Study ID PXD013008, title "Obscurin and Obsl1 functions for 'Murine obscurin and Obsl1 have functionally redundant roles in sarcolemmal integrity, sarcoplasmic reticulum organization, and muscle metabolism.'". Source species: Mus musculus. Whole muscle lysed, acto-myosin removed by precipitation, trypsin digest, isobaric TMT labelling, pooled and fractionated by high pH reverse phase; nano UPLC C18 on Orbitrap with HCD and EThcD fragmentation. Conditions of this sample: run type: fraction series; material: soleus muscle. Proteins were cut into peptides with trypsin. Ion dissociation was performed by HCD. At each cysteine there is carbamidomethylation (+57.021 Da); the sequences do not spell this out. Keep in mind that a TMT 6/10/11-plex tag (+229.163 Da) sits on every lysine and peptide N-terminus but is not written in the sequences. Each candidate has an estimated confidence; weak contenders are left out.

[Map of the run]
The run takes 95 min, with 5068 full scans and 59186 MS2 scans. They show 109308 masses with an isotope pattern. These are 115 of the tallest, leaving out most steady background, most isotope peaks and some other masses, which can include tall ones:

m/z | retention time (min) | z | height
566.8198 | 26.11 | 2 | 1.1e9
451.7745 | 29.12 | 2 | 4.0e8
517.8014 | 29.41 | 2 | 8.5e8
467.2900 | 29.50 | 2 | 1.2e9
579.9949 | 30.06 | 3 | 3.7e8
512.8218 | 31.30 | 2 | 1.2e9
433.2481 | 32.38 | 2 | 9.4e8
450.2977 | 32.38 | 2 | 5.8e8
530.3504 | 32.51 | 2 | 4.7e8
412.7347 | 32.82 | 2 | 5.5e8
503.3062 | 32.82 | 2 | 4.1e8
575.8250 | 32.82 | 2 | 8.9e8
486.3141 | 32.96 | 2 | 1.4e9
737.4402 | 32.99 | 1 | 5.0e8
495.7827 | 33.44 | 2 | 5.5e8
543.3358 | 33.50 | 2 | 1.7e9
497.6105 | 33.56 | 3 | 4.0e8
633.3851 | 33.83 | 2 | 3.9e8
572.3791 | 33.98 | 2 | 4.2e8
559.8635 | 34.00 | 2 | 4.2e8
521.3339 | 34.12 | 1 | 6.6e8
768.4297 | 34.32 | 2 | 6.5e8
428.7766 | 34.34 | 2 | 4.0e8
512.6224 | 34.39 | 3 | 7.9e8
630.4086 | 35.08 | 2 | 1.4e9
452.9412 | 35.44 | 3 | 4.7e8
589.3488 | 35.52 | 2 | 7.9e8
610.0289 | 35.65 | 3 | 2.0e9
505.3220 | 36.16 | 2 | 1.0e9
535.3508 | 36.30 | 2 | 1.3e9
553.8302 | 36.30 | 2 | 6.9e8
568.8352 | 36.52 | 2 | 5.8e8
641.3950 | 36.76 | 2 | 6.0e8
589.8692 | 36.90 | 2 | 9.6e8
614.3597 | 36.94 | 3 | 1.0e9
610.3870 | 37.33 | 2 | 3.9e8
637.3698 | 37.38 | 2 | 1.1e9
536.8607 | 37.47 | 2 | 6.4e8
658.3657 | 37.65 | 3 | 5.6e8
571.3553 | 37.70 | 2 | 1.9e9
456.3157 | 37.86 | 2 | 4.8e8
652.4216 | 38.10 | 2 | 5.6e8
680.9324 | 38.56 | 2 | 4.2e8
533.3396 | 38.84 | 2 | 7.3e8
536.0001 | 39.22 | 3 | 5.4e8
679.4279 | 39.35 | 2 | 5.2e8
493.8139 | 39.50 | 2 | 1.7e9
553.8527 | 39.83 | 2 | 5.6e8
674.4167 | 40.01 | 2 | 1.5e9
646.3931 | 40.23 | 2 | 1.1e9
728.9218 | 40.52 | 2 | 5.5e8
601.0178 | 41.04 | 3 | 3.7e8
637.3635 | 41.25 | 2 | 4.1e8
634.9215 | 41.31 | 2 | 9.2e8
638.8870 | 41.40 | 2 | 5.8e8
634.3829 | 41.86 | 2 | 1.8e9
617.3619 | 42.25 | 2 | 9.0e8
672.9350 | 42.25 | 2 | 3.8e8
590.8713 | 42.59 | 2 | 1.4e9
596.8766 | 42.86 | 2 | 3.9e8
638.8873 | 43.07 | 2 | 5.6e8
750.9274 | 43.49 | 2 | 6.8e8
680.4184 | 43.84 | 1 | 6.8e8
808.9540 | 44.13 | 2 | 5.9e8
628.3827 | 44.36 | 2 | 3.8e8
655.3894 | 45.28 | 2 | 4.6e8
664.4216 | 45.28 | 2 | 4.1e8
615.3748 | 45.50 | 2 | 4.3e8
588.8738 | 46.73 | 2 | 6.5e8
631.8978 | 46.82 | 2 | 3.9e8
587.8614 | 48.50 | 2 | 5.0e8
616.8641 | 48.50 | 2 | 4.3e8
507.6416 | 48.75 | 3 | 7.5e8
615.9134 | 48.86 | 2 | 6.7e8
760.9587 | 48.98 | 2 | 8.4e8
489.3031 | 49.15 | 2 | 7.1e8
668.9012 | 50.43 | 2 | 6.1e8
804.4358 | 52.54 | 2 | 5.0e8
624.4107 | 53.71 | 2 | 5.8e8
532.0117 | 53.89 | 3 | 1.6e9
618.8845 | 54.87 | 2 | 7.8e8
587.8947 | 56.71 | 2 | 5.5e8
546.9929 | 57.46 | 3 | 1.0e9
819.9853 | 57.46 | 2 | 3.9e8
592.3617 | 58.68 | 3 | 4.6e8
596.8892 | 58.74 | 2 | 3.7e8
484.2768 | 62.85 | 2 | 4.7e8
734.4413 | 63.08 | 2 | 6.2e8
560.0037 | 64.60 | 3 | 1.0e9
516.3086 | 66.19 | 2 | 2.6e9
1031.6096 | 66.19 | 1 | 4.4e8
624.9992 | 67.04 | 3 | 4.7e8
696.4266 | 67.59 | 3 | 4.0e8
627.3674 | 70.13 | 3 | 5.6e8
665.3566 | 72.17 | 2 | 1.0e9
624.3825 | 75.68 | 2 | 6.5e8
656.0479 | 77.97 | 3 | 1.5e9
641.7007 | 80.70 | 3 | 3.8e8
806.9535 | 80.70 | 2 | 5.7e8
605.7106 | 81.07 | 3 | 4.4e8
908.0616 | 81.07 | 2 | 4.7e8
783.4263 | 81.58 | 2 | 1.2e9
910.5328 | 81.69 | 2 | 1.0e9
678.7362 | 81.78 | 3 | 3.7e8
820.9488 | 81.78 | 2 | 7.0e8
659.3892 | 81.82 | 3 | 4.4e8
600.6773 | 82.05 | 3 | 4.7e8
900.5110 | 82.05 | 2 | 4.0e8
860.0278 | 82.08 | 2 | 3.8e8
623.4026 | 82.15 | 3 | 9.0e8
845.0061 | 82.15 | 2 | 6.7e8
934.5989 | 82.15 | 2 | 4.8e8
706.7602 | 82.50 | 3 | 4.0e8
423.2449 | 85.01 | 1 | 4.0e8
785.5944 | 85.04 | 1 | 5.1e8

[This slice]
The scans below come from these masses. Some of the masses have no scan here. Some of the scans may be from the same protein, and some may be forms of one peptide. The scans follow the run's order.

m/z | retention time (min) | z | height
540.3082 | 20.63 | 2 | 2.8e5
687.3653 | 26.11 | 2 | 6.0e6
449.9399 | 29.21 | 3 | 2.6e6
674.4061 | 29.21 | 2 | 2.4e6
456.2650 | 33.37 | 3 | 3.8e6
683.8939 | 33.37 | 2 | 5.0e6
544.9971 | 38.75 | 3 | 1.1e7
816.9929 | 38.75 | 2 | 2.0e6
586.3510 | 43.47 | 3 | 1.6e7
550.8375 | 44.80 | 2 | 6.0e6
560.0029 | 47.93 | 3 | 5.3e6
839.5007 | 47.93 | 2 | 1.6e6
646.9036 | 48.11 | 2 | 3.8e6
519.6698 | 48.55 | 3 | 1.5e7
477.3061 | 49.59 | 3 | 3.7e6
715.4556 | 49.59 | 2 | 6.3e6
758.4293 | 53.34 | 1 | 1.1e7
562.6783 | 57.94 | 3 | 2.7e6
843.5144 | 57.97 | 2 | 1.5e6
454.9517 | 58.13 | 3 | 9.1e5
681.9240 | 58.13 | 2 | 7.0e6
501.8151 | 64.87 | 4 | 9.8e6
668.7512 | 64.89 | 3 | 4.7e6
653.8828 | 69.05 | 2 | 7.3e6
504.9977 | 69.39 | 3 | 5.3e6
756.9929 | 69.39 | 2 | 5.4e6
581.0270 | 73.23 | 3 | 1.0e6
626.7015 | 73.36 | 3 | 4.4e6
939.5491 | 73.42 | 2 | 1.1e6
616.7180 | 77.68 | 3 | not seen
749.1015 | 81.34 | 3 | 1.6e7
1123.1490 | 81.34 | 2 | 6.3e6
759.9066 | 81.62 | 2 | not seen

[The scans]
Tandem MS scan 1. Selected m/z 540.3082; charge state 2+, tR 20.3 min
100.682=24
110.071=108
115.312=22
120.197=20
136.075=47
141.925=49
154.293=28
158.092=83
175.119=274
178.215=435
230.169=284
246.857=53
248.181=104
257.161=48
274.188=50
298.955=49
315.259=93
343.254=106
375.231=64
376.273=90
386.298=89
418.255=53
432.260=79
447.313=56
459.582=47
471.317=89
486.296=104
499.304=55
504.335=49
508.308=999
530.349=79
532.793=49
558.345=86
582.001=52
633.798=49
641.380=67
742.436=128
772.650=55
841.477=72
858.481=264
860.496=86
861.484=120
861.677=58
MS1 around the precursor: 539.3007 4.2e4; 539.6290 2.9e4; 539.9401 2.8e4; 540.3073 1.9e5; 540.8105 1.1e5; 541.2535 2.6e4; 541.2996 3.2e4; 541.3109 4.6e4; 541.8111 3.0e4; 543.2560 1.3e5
Explained peaks:
- 175.119: y1 +R
- 274.188: y2 +V
- 375.231: y3 +T
- 343.254: b1 +L
- 471.317: b2 +Q
- 558.345: b3 +S
- 158.092: y1-NH3
- 257.161: y2-NH3
- 641.380: b4-CH4SO
- 315.259: a1
- 530.349: a3
- 508.308: precursor-CH4SO++
- 230.169: intact tag
Top candidate: LQSM(ox)TVR 99%
Protein: Titin (Ttn, A2ASS6)

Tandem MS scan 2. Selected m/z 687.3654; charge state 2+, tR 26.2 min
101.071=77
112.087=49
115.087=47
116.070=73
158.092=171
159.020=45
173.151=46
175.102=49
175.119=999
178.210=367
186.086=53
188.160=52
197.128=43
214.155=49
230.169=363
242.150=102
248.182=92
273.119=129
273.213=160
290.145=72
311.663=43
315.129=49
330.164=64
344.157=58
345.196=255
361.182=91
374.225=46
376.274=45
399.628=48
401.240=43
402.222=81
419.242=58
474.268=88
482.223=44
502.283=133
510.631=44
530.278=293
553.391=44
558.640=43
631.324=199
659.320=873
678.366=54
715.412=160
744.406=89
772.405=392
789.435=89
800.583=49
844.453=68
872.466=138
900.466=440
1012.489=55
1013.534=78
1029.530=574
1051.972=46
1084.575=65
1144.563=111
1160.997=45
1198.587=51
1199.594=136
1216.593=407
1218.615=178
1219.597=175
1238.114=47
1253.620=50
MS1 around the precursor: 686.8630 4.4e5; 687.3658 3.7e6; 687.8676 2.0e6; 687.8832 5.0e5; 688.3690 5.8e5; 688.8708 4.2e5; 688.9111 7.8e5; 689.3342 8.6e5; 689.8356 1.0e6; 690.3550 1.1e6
Explained peaks:
- 175.119: y1 +R
- 290.145: y2 +D
- 361.182: y3 +A
- 474.268: y4 +I
- 715.412: y6 +LQ
- 844.453: y7 +E
- 1029.530: y9 +GQ
- 345.196: b1 +D
- 402.222: b2 +G
- 530.278: b3 +Q
- 659.320: b4 +E
- 772.405: b5 +L
- 900.466: b6 +Q
- 1013.534: b7 +I
- 1084.575: b8 +A
- 1199.594: b9 +D
- 158.092: y1-NH3
- 273.119: y2-NH3
- 344.157: y3-NH3
- 1012.489: y9-NH3
- 374.225: a2
- 502.283: a3
- 631.324: a4
- 744.406: a5
- 872.466: a6
- 678.366: precursor-H2O++
- 186.086: int GQ
- 214.155: int LQ-CO
- 242.150: int LQ
- 315.129: int GQE
- 101.071: imm. Q
- 112.087: imm. R-NH3
- 230.169: intact tag
Top candidate: DGQELQIADR 99%
Protein: Titin (Ttn, A2ASS6)

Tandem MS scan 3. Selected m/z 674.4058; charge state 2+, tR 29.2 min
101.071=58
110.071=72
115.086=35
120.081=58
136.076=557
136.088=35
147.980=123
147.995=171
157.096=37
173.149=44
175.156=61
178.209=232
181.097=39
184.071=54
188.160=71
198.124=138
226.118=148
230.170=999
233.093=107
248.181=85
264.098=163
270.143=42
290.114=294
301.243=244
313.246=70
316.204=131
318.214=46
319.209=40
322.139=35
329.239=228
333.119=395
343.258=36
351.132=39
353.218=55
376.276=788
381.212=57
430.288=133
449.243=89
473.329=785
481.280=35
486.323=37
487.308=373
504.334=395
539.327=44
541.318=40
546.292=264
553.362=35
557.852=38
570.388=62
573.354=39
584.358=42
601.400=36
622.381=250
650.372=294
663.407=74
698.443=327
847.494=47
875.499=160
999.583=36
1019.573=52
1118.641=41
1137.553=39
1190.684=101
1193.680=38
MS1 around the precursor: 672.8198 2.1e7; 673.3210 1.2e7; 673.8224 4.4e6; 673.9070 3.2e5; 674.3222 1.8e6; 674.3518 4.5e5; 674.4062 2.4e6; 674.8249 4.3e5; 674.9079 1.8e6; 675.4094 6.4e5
Explained peaks:
- 376.276: y1 +K
- 473.329: y2 +P
- 698.443: y4 +PQ
- 1019.573: y7 +TGY
- 329.239: b1 +V
- 430.288: b2 +T
- 487.308: b3 +G
- 650.372: b4 +Y
- 584.358: y3-NH3
- 301.243: a1
- 622.381: a4
- 198.124: int PQ-CO
- 226.118: int PQ
- 322.139: int TGY
- 101.071: imm. Q
- 136.076: imm. Y
- 230.170: intact tag
Top candidate: VTGYPQPK 99%
Protein: Titin (Ttn, A2ASS6)

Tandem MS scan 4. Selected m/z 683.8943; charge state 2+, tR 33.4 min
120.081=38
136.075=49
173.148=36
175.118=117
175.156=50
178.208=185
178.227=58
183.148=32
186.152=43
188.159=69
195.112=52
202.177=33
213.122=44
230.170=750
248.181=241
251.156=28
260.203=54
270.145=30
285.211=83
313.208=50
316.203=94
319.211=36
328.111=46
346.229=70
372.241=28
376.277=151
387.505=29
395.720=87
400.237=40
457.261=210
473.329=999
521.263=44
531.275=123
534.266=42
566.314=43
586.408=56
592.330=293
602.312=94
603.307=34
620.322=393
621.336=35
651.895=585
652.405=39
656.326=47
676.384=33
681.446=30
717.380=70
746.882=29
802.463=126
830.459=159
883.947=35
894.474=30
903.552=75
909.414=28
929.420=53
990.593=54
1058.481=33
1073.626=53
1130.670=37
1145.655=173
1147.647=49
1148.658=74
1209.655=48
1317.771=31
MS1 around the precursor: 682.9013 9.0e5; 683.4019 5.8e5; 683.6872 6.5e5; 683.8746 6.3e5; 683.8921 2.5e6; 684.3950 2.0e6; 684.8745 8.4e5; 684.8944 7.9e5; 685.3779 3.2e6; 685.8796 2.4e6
Explained peaks:
- 376.277: y1 +K
- 473.329: y2 +P
- 586.408: y3 +L
- 903.552: y6 +GYP
- 990.593: y7 +S
- 521.263: b3 +M(ox)SG
- 894.474: b6 +YPL
- 457.261: b3-CH4SO
- 620.322: b4-CH4SO
- 717.380: b5-CH4SO
- 830.459: b6-CH4SO
- 651.895: precursor-CH4SO++
- 136.075: imm. Y
- 230.170: intact tag
Top candidate: M(ox)SGYPLPK 99%
Protein: Titin (Ttn, A2ASS6)

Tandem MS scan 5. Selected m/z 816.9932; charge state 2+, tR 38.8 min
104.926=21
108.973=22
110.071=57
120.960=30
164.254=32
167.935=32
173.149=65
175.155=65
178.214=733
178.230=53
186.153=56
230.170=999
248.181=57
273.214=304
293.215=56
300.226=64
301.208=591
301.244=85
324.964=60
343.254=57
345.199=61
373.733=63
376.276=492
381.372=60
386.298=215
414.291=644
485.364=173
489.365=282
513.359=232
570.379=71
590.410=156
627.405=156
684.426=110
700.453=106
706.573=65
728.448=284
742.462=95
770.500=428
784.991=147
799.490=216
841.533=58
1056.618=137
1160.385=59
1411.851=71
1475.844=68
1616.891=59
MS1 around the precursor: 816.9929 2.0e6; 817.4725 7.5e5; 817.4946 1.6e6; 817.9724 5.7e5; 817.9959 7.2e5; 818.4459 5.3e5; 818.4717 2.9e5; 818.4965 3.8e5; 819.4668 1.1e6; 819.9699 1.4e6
Explained peaks:
- 376.276: y1 +K
- 489.365: y2 +I
- 590.410: y3 +T
- 301.208: b1 +A
- 414.291: b2 +L
- 513.359: b3 +V
- 570.379: b4 +G
- 627.405: b5 +G
- 728.448: b6 +T
- 799.490: b7 +A
- 770.500: y5-CH4SO
- 841.533: y6-CH4SO
- 273.214: a1
- 386.298: a2
- 485.364: a3
- 700.453: a6
- 784.991: precursor-CH4SO++
- 230.170: intact tag
Top candidate: ALVGGTAPM(ox)TIK 99%
Protein: Titin (Ttn, A2ASS6)

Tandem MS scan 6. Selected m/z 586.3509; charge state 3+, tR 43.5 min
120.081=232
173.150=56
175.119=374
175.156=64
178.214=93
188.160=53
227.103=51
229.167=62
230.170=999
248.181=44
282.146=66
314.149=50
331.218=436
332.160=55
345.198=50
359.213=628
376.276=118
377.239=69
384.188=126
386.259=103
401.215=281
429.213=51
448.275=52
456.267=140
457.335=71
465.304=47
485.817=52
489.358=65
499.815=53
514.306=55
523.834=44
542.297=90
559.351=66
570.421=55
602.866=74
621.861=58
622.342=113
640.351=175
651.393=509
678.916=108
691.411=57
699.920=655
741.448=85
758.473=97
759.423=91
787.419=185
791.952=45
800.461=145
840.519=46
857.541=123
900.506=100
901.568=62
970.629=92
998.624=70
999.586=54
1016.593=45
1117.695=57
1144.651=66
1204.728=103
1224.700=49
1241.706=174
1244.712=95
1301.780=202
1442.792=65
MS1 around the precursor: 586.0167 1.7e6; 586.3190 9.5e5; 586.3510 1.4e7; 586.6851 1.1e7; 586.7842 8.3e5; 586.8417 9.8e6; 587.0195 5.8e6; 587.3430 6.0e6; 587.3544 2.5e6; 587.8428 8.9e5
Explained peaks:
- 175.119: y1 +R
- 401.215: y3 +PE
- 758.473: y4 +K
- 857.541: y5 +V
- 970.629: y6 +L
- 485.817: y6++
- 1117.695: y7 +F
- 559.351: y7++
- 1204.728: y8 +S
- 602.866: y8++
- 1301.780: y9 +P
- 651.393: y9++
- 699.920: y10++ +P
- 359.213: b1 +E
- 456.267: b2 +P
- 640.351: b4 +PS
- 787.419: b5 +F
- 900.506: b6 +L
- 678.916: b8++ +VK
- 384.188: y3-NH3
- 741.448: y4-NH3
- 840.519: y5-NH3
- 691.411: y10-NH3++
- 622.342: b4-H2O
- 331.218: a1
- 759.423: a5
- 227.103: int PE
- 282.146: int PPS
- 314.149: int PSF-H2O
- 332.160: int PSF
- 429.213: int PPSF
- 457.335: int VK
- 542.297: int PPSFL
- 570.421: int LVK
- 901.568: int PSFLVK
- 120.081: imm. F
- 230.170: intact tag
Top candidate: EPPSFLVKPER 99%
Protein: Titin (Ttn, A2ASS6)

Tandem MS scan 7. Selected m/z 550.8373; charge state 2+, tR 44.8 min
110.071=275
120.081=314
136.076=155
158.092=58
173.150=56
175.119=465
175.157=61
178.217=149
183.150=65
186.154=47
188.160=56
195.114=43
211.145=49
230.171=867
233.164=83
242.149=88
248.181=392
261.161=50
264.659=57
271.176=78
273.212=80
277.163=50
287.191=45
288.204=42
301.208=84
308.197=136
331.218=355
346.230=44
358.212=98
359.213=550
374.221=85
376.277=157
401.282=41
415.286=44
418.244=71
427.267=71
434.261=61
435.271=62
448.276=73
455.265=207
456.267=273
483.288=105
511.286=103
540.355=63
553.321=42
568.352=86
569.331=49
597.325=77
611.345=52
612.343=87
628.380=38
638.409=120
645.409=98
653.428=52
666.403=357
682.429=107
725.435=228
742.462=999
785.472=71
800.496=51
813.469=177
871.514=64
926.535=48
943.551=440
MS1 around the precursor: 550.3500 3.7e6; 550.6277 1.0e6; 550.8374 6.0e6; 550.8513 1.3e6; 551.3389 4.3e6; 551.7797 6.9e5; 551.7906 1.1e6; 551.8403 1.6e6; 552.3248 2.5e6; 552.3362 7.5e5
Explained peaks:
- 175.119: y1 +R
- 288.204: y2 +I
- 435.271: y3 +F
- 645.409: y5 +PI
- 742.462: y6 +P
- 359.213: b1 +E
- 456.267: b2 +P
- 553.321: b3 +P
- 666.403: b4 +I
- 813.469: b5 +F
- 158.092: y1-NH3
- 271.176: y2-NH3
- 418.244: y3-NH3
- 628.380: y5-NH3
- 725.435: y6-NH3
- 331.218: a1
- 638.409: a4
- 785.472: a5
- 183.150: int PI-CO
- 195.114: int PP
- 211.145: int PI
- 233.164: int IF-CO
- 261.161: int IF
- 308.197: int PPI
- 358.212: int PIF
- 455.265: int PPIF
- 568.352: int PPIFI
- 120.081: imm. F
- 230.171: intact tag
Top candidate: EPPIFIR 99%
Protein: Titin (Ttn, A2ASS6)

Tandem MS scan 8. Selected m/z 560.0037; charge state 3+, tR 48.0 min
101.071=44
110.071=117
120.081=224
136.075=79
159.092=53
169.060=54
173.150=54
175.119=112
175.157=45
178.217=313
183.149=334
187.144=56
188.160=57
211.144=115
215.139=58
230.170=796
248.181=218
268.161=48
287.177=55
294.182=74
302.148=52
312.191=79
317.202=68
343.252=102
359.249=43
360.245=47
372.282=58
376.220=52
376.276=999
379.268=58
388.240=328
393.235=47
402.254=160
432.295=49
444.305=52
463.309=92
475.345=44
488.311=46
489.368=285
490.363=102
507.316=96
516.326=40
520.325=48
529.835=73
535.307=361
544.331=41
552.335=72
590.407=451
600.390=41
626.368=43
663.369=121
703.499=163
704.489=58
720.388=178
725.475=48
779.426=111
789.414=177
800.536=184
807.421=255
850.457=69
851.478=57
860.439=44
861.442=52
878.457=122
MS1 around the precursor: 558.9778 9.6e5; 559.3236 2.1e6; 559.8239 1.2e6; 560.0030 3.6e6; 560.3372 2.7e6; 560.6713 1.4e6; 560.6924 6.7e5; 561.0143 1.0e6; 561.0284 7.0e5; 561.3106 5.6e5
Explained peaks:
- 376.276: y1 +K
- 590.407: y3 +TI
- 317.202: b1 +S
- 388.240: b2 +A
- 535.307: b3 +F
- 663.369: b4 +Q
- 720.388: b5 +G
- 807.421: b6 +S
- 878.457: b7 +A
- 359.249: y1-NH3
- 789.414: b6-H2O
- 860.439: b7-H2O
- 360.245: a2
- 507.316: a3
- 779.426: a6
- 850.457: a7
- 183.149: int PL-CO
- 187.144: int LT-CO
- 211.144: int PL
- 215.139: int LT
- 294.182: int PLT-H2O
- 312.191: int PLT
- 101.071: imm. Q
- 120.081: imm. F
- 230.170: intact tag
Top candidate: SAFQGSAPLTIK 99%
Protein: Titin (Ttn, A2ASS6)

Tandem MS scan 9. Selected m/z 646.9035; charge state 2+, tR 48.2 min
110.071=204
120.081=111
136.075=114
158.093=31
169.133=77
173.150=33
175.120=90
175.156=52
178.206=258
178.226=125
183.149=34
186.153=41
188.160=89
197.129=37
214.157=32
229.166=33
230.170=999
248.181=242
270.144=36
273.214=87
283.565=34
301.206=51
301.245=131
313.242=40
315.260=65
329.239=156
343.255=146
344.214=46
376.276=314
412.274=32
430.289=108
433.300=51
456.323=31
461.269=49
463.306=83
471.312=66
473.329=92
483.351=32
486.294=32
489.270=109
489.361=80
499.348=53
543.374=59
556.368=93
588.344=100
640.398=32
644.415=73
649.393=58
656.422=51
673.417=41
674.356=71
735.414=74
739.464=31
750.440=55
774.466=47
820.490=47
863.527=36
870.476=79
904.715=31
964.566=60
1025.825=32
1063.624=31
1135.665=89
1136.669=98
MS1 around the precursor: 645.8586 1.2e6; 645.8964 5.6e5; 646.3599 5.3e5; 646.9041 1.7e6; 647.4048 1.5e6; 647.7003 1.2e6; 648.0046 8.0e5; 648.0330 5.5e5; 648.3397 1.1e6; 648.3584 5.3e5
Explained peaks:
- 376.276: y1 +K
- 463.306: y2 +S
- 649.393: y3 +W
- 750.440: y4 +T
- 863.527: y5 +I
- 964.566: y6 +T
- 329.239: b1 +V
- 430.289: b2 +T
- 543.374: b3 +I
- 644.415: b4 +T
- 412.274: b2-H2O
- 301.245: a1
- 230.170: intact tag
Top candidate: VTITWSK 99%
Protein: Titin (Ttn, A2ASS6)

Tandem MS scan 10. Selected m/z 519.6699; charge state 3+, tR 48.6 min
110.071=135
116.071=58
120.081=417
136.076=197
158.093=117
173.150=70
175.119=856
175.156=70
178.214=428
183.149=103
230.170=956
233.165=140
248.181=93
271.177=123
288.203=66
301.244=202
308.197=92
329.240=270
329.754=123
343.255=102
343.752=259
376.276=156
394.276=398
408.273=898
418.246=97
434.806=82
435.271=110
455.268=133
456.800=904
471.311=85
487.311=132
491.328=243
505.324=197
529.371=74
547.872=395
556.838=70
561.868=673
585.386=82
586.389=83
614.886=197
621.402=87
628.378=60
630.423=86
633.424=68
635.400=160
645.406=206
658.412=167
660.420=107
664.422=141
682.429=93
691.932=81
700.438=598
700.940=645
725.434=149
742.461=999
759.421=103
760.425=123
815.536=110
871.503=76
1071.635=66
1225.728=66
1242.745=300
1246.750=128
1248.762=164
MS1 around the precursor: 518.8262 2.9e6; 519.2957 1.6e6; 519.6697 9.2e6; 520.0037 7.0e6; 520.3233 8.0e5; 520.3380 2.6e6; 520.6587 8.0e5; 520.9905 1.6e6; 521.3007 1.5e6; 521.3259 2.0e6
Relative to scan 7, the neutral mass is about 456.33 Da heavier. Shared peaks include scan 7's y1, y2, y3, y5 and y6. Moved by the same mass: scan 7's b1 to 815.536 (b3 here).
Explained peaks:
- 175.119: y1 +R
- 288.203: y2 +I
- 435.271: y3 +F
- 645.406: y5 +PI
- 742.461: y6 +P
- 871.503: y7 +E
- 614.886: y8++ +K
- 329.240: b1 +V
- 343.752: b2++ +K
- 815.536: b3 +E
- 408.273: b3++
- 456.800: b4++ +P
- 505.324: b5++ +P
- 561.868: b6++ +I
- 635.400: b7++ +F
- 158.093: y1-NH3
- 271.177: y2-NH3
- 418.246: y3-NH3
- 628.378: y5-NH3
- 725.434: y6-NH3
- 301.244: a1
- 308.197: int PPI
- 455.268: int PPIF
- 487.311: int KE
- 120.081: imm. F
- 230.170: intact tag
Top candidate: VKEPPIFIR 99%
Protein: Titin (Ttn, A2ASS6)

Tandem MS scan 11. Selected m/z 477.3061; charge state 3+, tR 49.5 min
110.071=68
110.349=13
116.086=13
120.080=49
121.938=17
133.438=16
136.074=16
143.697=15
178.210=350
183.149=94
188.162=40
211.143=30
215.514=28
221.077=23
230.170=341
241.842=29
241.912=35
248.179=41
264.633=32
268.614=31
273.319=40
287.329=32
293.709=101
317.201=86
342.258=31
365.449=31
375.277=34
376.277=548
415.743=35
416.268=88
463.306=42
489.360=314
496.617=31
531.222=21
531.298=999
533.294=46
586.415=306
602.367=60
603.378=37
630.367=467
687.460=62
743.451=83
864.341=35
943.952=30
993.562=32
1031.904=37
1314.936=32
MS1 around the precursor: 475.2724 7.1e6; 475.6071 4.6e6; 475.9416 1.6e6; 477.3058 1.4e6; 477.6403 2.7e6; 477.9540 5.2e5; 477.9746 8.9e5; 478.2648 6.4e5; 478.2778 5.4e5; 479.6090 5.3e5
Explained peaks:
- 376.277: y1 +K
- 489.360: y2 +L
- 586.415: y3 +P
- 293.709: y3++
- 687.460: y4 +T
- 317.201: b1 +S
- 416.268: b2 +V
- 531.298: b3 +D
- 630.367: b4 +V
- 743.451: b5 +I
- 602.367: a4
- 183.149: int PL-CO
- 211.143: int PL
- 230.170: intact tag
Top candidate: SVDVITPLK 99%
Protein: Titin (Ttn, A2ASS6)

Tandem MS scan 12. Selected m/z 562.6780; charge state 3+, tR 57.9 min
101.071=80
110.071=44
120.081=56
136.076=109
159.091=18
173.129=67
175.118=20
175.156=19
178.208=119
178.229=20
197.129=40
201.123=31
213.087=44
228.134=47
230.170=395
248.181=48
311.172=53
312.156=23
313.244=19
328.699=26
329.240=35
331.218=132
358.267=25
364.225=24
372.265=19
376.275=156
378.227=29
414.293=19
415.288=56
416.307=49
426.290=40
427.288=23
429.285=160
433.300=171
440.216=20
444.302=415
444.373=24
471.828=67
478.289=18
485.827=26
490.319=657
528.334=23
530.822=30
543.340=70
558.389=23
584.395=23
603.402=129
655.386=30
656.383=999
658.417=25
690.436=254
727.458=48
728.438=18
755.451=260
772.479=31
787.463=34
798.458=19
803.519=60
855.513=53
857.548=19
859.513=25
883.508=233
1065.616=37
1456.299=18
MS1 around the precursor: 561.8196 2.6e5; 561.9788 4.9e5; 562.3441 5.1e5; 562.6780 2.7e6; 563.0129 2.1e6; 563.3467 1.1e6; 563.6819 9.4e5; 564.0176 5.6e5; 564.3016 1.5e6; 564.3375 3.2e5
Explained peaks:
- 376.275: y1 +K
- 433.300: y2 +G
- 490.319: y3 +G
- 603.402: y4 +L
- 690.436: y5 +S
- 803.519: y6 +I
- 331.218: b1 +T
- 444.302: b2 +I
- 656.383: b4 +PD
- 755.451: b5 +V
- 883.508: b6 +Q
- 358.267: y1-H2O
- 415.288: y2-H2O
- 426.290: b2-H2O
- 1065.616: b8-H2O
- 416.307: a2
- 727.458: a5
- 855.513: a6
- 173.129: int IS-CO
- 201.123: int IS
- 213.087: int PD
- 228.134: int VQ
- 312.156: int PDV
- 440.216: int PDVQ
- 101.071: imm. Q
- 230.170: intact tag
Top candidate: TIPDVQISLGGK 99%
Protein: Titin (Ttn, A2ASS6)

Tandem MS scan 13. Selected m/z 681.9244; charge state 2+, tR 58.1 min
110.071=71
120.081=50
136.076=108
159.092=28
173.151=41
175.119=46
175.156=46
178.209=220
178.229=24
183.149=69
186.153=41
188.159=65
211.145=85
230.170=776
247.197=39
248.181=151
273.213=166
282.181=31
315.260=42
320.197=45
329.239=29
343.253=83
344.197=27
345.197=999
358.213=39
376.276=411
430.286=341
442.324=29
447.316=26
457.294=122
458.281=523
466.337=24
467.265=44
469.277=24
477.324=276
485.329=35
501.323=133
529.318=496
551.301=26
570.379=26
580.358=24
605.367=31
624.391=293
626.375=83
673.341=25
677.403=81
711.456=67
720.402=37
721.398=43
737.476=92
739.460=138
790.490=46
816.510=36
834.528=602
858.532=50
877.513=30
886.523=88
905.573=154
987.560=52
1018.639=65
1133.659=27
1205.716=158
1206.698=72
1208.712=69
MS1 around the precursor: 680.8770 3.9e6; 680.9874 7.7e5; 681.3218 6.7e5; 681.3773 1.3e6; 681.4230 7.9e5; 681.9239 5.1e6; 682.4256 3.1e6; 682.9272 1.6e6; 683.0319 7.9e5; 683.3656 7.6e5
Explained peaks:
- 376.276: y1 +K
- 477.324: y2 +T
- 624.391: y3 +F
- 737.476: y4 +L
- 834.528: y5 +P
- 905.573: y6 +A
- 345.197: b1 +D
- 458.281: b2 +I
- 529.318: b3 +A
- 626.375: b4 +P
- 739.460: b5 +L
- 886.523: b6 +F
- 816.510: y5-H2O
- 430.286: a2
- 501.323: a3
- 711.456: a5
- 858.532: a6
- 183.149: int PL-CO
- 211.145: int PL
- 282.181: int IAP
- 358.213: int PLF
- 120.081: imm. F
- 230.170: intact tag
Top candidate: DIAPLFTK 99%
Protein: Titin (Ttn, A2ASS6)

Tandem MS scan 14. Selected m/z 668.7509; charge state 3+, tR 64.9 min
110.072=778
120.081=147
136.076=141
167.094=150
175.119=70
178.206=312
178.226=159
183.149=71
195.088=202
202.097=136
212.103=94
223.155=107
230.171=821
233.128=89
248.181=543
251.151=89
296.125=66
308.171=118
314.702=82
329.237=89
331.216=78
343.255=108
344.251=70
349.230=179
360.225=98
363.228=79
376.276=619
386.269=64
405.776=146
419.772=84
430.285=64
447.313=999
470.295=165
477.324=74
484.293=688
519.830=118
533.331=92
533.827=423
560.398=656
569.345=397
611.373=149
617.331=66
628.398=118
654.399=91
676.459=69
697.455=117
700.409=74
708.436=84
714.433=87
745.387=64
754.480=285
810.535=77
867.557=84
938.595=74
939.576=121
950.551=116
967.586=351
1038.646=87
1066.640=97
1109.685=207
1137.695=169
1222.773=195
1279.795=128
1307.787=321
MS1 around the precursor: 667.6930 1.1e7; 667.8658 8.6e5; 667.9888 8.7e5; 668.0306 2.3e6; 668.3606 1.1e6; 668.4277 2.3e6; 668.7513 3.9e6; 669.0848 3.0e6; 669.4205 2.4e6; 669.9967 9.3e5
Explained peaks:
- 376.276: y1 +K
- 447.313: y2 +A
- 560.398: y3 +L
- 697.455: y4 +H
- 349.230: y4++
- 754.480: y5 +G
- 867.557: y6 +L
- 938.595: y7 +A
- 1279.795: y10 +LEV
- 386.269: b1 +R
- 628.398: b3 +IE
- 314.702: b3++
- 363.228: b4++ +P
- 419.772: b5++ +L
- 967.586: b6 +E
- 484.293: b6++
- 1066.640: b7 +V
- 533.827: b7++
- 1137.695: b8 +A
- 569.345: b8++
- 1307.787: b10 +LG
- 654.399: b10++
- 430.285: y2-NH3
- 611.373: b3-NH3
- 950.551: b6-NH3
- 1038.646: a7
- 1109.685: a8
- 167.094: int GH-CO
- 195.088: int GH
- 223.155: int HL-CO
- 251.151: int HL
- 308.171: int LGH
- 110.072: imm. H
- 230.171: intact tag
Top candidate: RIEPLEVALGHLAK 99%
Protein: Titin (Ttn, A2ASS6)

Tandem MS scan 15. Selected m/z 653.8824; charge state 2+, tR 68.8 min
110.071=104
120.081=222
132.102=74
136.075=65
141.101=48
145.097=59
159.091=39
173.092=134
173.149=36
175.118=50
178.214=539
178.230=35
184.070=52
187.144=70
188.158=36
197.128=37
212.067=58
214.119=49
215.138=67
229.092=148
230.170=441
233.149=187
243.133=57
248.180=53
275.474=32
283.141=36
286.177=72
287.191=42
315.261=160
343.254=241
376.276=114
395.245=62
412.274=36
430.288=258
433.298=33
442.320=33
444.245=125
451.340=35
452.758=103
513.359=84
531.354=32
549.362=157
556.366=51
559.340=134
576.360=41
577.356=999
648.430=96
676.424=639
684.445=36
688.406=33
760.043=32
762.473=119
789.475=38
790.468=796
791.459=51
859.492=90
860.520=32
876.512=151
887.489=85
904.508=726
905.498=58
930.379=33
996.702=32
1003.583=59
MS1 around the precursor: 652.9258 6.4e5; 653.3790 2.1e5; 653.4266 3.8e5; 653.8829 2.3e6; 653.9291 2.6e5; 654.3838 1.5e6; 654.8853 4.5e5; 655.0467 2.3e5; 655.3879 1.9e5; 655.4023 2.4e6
Explained peaks:
- 132.102: y1 +L
- 233.149: y2 +T
- 343.254: b1 +I
- 430.288: b2 +S
- 577.356: b3 +F
- 676.424: b4 +V
- 790.468: b5 +N
- 904.508: b6 +N
- 1003.583: b7 +V
- 215.138: y2-H2O
- 286.177: y3-H2O
- 412.274: b2-H2O
- 559.340: b3-H2O
- 887.489: b6-NH3
- 315.261: a1
- 549.362: a3
- 648.430: a4
- 762.473: a5
- 876.512: a6
- 145.097: int AT-CO
- 173.092: int AT
- 214.119: int VN
- 229.092: int NN
- 120.081: imm. F
- 230.170: intact tag
Top candidate: ISFVNNVATL 99%
Protein: Titin (Ttn, A2ASS6)

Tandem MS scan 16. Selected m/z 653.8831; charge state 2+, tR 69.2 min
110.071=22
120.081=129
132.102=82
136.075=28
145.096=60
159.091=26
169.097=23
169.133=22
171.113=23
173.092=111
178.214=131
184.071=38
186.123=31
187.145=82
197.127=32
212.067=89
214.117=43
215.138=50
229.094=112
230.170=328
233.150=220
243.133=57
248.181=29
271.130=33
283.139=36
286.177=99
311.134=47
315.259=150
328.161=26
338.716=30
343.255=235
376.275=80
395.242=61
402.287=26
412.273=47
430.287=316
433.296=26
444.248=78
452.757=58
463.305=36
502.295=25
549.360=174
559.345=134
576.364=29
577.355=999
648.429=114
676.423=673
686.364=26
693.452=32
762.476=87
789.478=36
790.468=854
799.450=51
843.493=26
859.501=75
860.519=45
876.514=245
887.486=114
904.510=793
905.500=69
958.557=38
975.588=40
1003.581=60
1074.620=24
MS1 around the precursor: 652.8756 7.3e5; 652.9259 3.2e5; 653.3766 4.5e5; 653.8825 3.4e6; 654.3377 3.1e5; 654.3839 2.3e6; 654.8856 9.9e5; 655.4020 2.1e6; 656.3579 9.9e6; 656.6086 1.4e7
The same precursor as scan 15 and at about the same time. Shared peaks include that scan's b2, b3, b4, b5, b6, b7, y1 and y2.
Explained peaks:
- 132.102: y1 +L
- 233.150: y2 +T
- 343.255: b1 +I
- 430.287: b2 +S
- 577.355: b3 +F
- 676.423: b4 +V
- 790.468: b5 +N
- 904.510: b6 +N
- 1003.581: b7 +V
- 1074.620: b8 +A
- 215.138: y2-H2O
- 286.177: y3-H2O
- 412.273: b2-H2O
- 559.345: b3-H2O
- 887.486: b6-NH3
- 315.259: a1
- 549.360: a3
- 648.429: a4
- 762.476: a5
- 876.514: a6
- 975.588: a7
- 145.096: int AT-CO
- 171.113: int VA
- 173.092: int AT
- 186.123: int VN-CO
- 214.117: int VN
- 229.094: int NN
- 328.161: int VNN
- 120.081: imm. F
- 230.170: intact tag
Top candidate: ISFVNNVATL 99%
Protein: Titin (Ttn, A2ASS6)

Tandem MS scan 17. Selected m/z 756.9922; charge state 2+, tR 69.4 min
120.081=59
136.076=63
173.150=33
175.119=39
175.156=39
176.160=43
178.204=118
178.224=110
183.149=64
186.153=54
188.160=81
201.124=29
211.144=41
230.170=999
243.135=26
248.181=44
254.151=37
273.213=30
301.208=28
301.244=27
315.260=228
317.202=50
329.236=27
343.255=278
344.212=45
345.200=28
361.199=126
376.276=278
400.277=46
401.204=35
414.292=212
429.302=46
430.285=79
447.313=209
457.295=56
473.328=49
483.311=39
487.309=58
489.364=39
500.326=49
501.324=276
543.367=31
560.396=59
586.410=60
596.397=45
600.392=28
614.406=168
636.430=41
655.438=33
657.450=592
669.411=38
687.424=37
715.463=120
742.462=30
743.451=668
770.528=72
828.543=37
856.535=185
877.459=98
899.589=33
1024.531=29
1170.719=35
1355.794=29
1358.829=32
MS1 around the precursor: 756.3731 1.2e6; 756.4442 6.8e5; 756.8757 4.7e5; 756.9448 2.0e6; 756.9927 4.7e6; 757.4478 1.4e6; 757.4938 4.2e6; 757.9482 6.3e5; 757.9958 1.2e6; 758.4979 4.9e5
Explained peaks:
- 376.276: y1 +K
- 447.313: y2 +A
- 560.396: y3 +L
- 657.450: y4 +P
- 770.528: y5 +I
- 343.255: b1 +I
- 414.292: b2 +A
- 501.324: b3 +S
- 614.406: b4 +L
- 743.451: b5 +E
- 856.535: b6 +I
- 429.302: y2-H2O
- 430.285: y2-NH3
- 543.367: y3-NH3
- 483.311: b3-H2O
- 596.397: b4-H2O
- 315.260: a1
- 473.328: a3
- 586.410: a4
- 828.543: a6
- 183.149: int IP-CO
- 201.124: int SL
- 211.144: int IP
- 243.135: int LE
- 401.204: int ASLE
- 230.170: intact tag
Top candidate: IASLEIPLAK 99%
Protein: Titin (Ttn, A2ASS6)

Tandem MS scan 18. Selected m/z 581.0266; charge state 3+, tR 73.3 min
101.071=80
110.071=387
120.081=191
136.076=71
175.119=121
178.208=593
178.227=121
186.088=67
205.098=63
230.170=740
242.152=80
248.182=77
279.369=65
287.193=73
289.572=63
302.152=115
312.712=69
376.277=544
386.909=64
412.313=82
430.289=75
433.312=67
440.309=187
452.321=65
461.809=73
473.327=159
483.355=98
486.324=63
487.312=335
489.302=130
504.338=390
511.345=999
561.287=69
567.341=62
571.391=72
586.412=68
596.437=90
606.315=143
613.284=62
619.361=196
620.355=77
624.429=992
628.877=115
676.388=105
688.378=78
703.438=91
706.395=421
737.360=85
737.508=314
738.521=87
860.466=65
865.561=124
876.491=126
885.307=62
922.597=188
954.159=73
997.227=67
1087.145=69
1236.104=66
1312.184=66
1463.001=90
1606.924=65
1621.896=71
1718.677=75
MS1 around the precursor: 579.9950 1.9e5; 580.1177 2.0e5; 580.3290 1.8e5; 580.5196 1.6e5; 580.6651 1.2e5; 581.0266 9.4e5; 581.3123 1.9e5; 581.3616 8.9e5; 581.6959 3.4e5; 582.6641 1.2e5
Explained peaks:
- 376.277: y1 +K
- 504.338: y2 +Q
- 619.361: y3 +D
- 706.395: y4 +S
- 876.491: y6 +GL
- 440.309: b2 +PI
- 511.345: b3 +A
- 624.429: b4 +I
- 737.508: b5 +L
- 865.561: b6 +Q
- 922.597: b7 +G
- 486.324: y2-H2O
- 487.312: y2-NH3
- 688.378: y4-H2O
- 412.313: a2
- 483.355: a3
- 596.437: a4
- 186.088: int QG
- 242.152: int LQ
- 101.071: imm. Q
- 230.170: intact tag
Top candidate: PIAILQGLSDQK 99%
Protein: Titin (Ttn, A2ASS6)

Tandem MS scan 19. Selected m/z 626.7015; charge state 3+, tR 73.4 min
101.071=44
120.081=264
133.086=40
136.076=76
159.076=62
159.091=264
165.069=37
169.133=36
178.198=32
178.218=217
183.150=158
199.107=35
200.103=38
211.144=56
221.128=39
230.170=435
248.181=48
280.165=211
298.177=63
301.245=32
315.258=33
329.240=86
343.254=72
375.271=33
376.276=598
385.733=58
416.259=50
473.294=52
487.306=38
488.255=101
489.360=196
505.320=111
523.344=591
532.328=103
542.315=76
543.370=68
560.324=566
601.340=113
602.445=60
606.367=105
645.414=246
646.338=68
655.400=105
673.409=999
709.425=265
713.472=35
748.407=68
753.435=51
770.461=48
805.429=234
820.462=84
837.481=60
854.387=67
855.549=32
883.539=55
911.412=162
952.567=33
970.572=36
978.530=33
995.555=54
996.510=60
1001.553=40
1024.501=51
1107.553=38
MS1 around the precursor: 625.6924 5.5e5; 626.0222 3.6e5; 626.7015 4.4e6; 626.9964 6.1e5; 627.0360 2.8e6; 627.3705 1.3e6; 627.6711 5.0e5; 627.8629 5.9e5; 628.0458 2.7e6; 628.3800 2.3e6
Explained peaks:
- 376.276: y1 +K
- 523.344: y2 +F
- 709.425: y3 +W
- 837.481: y4 +Q
- 995.555: y6 +SA
- 329.240: b1 +V
- 473.294: b3 +SG
- 560.324: b4 +S
- 673.409: b5 +L
- 770.461: b6 +P
- 883.539: b7 +I
- 970.572: b8 +S
- 820.462: y4-NH3
- 978.530: y6-NH3
- 542.315: b4-H2O
- 655.400: b5-H2O
- 952.567: b8-H2O
- 301.245: a1
- 532.328: a4
- 645.414: a5
- 855.549: a7
- 159.076: int SA
- 183.150: int LP-CO
- 200.103: int AQ
- 211.144: int LP
- 280.165: int SLP-H2O
- 298.177: int SLP
- 101.071: imm. Q
- 120.081: imm. F
- 159.091: imm. W
- 230.170: intact tag
Top candidate: VSGSLPISAQWFK 99%
Protein: Titin (Ttn, A2ASS6)

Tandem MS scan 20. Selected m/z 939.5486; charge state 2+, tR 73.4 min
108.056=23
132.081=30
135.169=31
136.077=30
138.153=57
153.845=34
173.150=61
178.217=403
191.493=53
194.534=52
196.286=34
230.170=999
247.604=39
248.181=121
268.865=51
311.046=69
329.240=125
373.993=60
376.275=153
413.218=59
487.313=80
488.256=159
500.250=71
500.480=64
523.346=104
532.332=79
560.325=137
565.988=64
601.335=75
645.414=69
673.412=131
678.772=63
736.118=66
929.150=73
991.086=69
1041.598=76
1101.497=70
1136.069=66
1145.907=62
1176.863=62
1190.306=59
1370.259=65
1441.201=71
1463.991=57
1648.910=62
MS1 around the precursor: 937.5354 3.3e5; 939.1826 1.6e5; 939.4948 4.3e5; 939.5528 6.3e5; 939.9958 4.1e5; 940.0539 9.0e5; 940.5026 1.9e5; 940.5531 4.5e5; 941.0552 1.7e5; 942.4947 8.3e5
The same neutral mass as scan 19, in a different charge state and at about the same time. The peaks in common include that scan's b1, b4, b5, y1 and y2.
Explained peaks:
- 376.275: y1 +K
- 523.346: y2 +F
- 329.240: b1 +V
- 560.325: b4 +SGS
- 673.412: b5 +L
- 532.332: a4
- 645.414: a5
- 230.170: intact tag
Top candidate: VSGSLPISAQWFK 99%
Protein: Titin (Ttn, A2ASS6)

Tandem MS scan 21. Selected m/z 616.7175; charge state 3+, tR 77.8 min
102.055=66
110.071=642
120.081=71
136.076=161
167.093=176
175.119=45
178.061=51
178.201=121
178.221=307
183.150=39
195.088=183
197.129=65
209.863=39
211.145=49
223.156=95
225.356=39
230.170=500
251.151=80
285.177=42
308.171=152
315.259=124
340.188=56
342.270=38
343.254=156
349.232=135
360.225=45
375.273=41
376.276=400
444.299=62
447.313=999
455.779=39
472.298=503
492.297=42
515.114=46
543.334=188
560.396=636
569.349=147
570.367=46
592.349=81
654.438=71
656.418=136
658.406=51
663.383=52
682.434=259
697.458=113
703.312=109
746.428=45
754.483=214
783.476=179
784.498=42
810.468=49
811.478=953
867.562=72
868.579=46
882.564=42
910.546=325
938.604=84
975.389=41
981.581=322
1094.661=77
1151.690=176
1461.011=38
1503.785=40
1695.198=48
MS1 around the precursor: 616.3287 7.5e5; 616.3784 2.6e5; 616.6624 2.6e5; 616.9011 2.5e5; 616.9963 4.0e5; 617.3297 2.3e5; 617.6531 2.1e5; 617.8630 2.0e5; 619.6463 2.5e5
Relative to scan 14, this peptide measures about 156.10 Da lighter. Recurring here: scan 14's y1, y2, y3, y4, y4++, y5, y6 and y7. Moved by the same mass: scan 14's b3 to 472.298 (b2 here), b6 to 811.478 (b5 here), b7 to 910.546 (b6 here), b8 to 981.581 (b7 here), b10 to 1151.690 (b9 here).
Explained peaks:
- 376.276: y1 +K
- 447.313: y2 +A
- 560.396: y3 +L
- 697.458: y4 +H
- 349.232: y4++
- 754.483: y5 +G
- 867.562: y6 +L
- 938.604: y7 +A
- 343.254: b1 +I
- 472.298: b2 +E
- 569.349: b3 +P
- 682.434: b4 +L
- 811.478: b5 +E
- 910.546: b6 +V
- 981.581: b7 +A
- 1094.661: b8 +L
- 1151.690: b9 +G
- 315.259: a1
- 444.299: a2
- 654.438: a4
- 167.093: int GH-CO
- 183.150: int PL-CO
- 195.088: int GH
- 211.145: int PL
- 223.156: int HL-CO
- 251.151: int HL
- 308.171: int LGH
- 340.188: int EPL
- 102.055: imm. E
- 110.071: imm. H
- 230.170: intact tag
Top candidate: IEPLEVALGHLAK 99%
Protein: Titin (Ttn, A2ASS6)

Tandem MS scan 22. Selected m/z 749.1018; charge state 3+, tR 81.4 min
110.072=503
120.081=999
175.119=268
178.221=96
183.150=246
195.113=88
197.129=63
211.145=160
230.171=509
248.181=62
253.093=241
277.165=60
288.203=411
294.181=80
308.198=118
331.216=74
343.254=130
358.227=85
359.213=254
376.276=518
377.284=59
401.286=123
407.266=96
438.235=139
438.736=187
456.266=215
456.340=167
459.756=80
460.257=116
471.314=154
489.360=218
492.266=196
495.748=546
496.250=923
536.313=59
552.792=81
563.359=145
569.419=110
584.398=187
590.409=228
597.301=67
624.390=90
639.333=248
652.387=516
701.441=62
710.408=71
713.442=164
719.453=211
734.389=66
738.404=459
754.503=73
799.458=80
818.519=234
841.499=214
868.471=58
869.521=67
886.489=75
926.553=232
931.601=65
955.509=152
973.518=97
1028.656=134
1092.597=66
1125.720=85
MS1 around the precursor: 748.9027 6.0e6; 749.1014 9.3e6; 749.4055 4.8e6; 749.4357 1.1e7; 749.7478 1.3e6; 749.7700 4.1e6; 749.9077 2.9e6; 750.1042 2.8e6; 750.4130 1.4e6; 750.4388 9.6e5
Explained peaks:
- 376.276: y1 +K
- 489.360: y2 +L
- 590.409: y3 +T
- 719.453: y4 +E
- 818.519: y5 +V
- 931.601: y6 +I
- 1028.656: y7 +P
- 563.359: y8++ +P
- 359.213: b1 +E
- 456.266: b2 +P
- 652.387: b4 +PV
- 799.458: b5 +F
- 886.489: b6 +S
- 973.518: b7 +S
- 701.441: y4-H2O
- 868.471: b6-H2O
- 955.509: b7-H2O
- 331.216: a1
- 624.390: a4
- 294.181: int PPV
- 308.198: int PPI
- 407.266: int PPIV
- 120.081: imm. F
- 230.171: intact tag
Top candidate: EPPVFSSFPPIVETLK 99%
Protein: Titin (Ttn, A2ASS6)

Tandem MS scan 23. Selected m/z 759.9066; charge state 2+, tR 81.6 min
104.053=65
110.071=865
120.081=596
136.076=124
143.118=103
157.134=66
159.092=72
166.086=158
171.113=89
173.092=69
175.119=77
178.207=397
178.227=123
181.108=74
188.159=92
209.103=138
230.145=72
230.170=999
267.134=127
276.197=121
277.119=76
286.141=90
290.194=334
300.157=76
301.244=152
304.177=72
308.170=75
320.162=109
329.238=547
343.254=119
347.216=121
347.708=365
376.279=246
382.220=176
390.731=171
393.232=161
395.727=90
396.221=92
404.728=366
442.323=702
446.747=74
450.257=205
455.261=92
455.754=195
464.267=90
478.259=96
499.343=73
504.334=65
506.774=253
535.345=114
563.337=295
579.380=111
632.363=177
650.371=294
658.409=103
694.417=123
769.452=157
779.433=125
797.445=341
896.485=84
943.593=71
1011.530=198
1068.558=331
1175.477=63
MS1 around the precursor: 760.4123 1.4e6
Explained peaks:
- 166.086: y1 +F
- 267.134: y2 +T
- 393.232: b1 +Y
- 450.257: b2 +G
- 563.337: b3 +I
- 650.371: b4 +S
- 797.445: b5 +F
- 1011.530: b7 +VD
- 1068.558: b8 +G
- 320.162: y3-H2O
- 632.363: b4-H2O
- 779.433: b5-H2O
- 535.345: a3
- 286.141: int DGL
- 120.081: imm. F
- 136.076: imm. Y
- 230.170: intact tag
Top candidate: YGISFVDGLATF 99%
Protein: Titin (Ttn, A2ASS6)

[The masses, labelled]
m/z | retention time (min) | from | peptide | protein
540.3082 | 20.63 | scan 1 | LQSM(ox)TVR | Ttn
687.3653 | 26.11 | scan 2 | DGQELQIADR | Ttn
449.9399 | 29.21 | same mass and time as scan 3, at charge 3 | VTGYPQPK | Ttn
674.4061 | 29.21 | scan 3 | VTGYPQPK | Ttn
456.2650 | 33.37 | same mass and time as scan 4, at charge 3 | M(ox)SGYPLPK | Ttn
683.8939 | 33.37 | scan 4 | M(ox)SGYPLPK | Ttn
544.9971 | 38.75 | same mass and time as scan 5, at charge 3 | ALVGGTAPM(ox)TIK | Ttn
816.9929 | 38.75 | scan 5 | ALVGGTAPM(ox)TIK | Ttn
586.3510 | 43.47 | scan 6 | EPPSFLVKPER | Ttn
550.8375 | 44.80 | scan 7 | EPPIFIR | Ttn
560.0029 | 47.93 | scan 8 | SAFQGSAPLTIK | Ttn
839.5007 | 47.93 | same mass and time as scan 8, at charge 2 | SAFQGSAPLTIK | Ttn
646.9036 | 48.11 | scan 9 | VTITWSK | Ttn
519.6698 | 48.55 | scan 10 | VKEPPIFIR | Ttn
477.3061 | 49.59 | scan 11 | SVDVITPLK | Ttn
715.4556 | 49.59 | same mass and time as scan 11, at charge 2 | SVDVITPLK | Ttn
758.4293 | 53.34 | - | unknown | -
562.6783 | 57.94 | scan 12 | TIPDVQISLGGK | Ttn
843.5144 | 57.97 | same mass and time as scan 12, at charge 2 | TIPDVQISLGGK | Ttn
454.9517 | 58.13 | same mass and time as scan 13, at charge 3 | DIAPLFTK | Ttn
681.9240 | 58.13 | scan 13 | DIAPLFTK | Ttn
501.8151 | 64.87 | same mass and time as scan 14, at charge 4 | RIEPLEVALGHLAK | Ttn
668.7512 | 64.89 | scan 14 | RIEPLEVALGHLAK | Ttn
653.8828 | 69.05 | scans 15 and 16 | ISFVNNVATL | Ttn
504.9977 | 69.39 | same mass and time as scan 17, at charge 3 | IASLEIPLAK | Ttn
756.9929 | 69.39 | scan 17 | IASLEIPLAK | Ttn
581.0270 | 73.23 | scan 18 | PIAILQGLSDQK | Ttn
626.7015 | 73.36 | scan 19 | VSGSLPISAQWFK | Ttn
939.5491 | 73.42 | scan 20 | VSGSLPISAQWFK | Ttn
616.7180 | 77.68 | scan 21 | IEPLEVALGHLAK | Ttn
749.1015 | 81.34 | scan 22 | EPPVFSSFPPIVETLK | Ttn
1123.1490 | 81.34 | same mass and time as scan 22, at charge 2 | EPPVFSSFPPIVETLK | Ttn
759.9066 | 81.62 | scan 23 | YGISFVDGLATF | Ttn

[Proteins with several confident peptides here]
- Scans 1, 2, 3, 4, 5, 6, 7, 8, 9, 10, 11, 12, 13, 14, 15, 16, 17, 18, 19, 20, 21, 22 and 23: 21 peptides of Titin (Ttn, A2ASS6). These scans cover residues 110-116, 1316-1323, 1870-1877, 2361-2372, 2450-2458, 3099-3108, 4349-4362, 4561-4567, 4586-4595, 4870-4881, 4998-5005, 5115-5126, 5677-5688, 5796-5807, 5839-5847, 6148-6160, 6216-6226, 6403-6418 and 6547-6556 of its 35213 residues.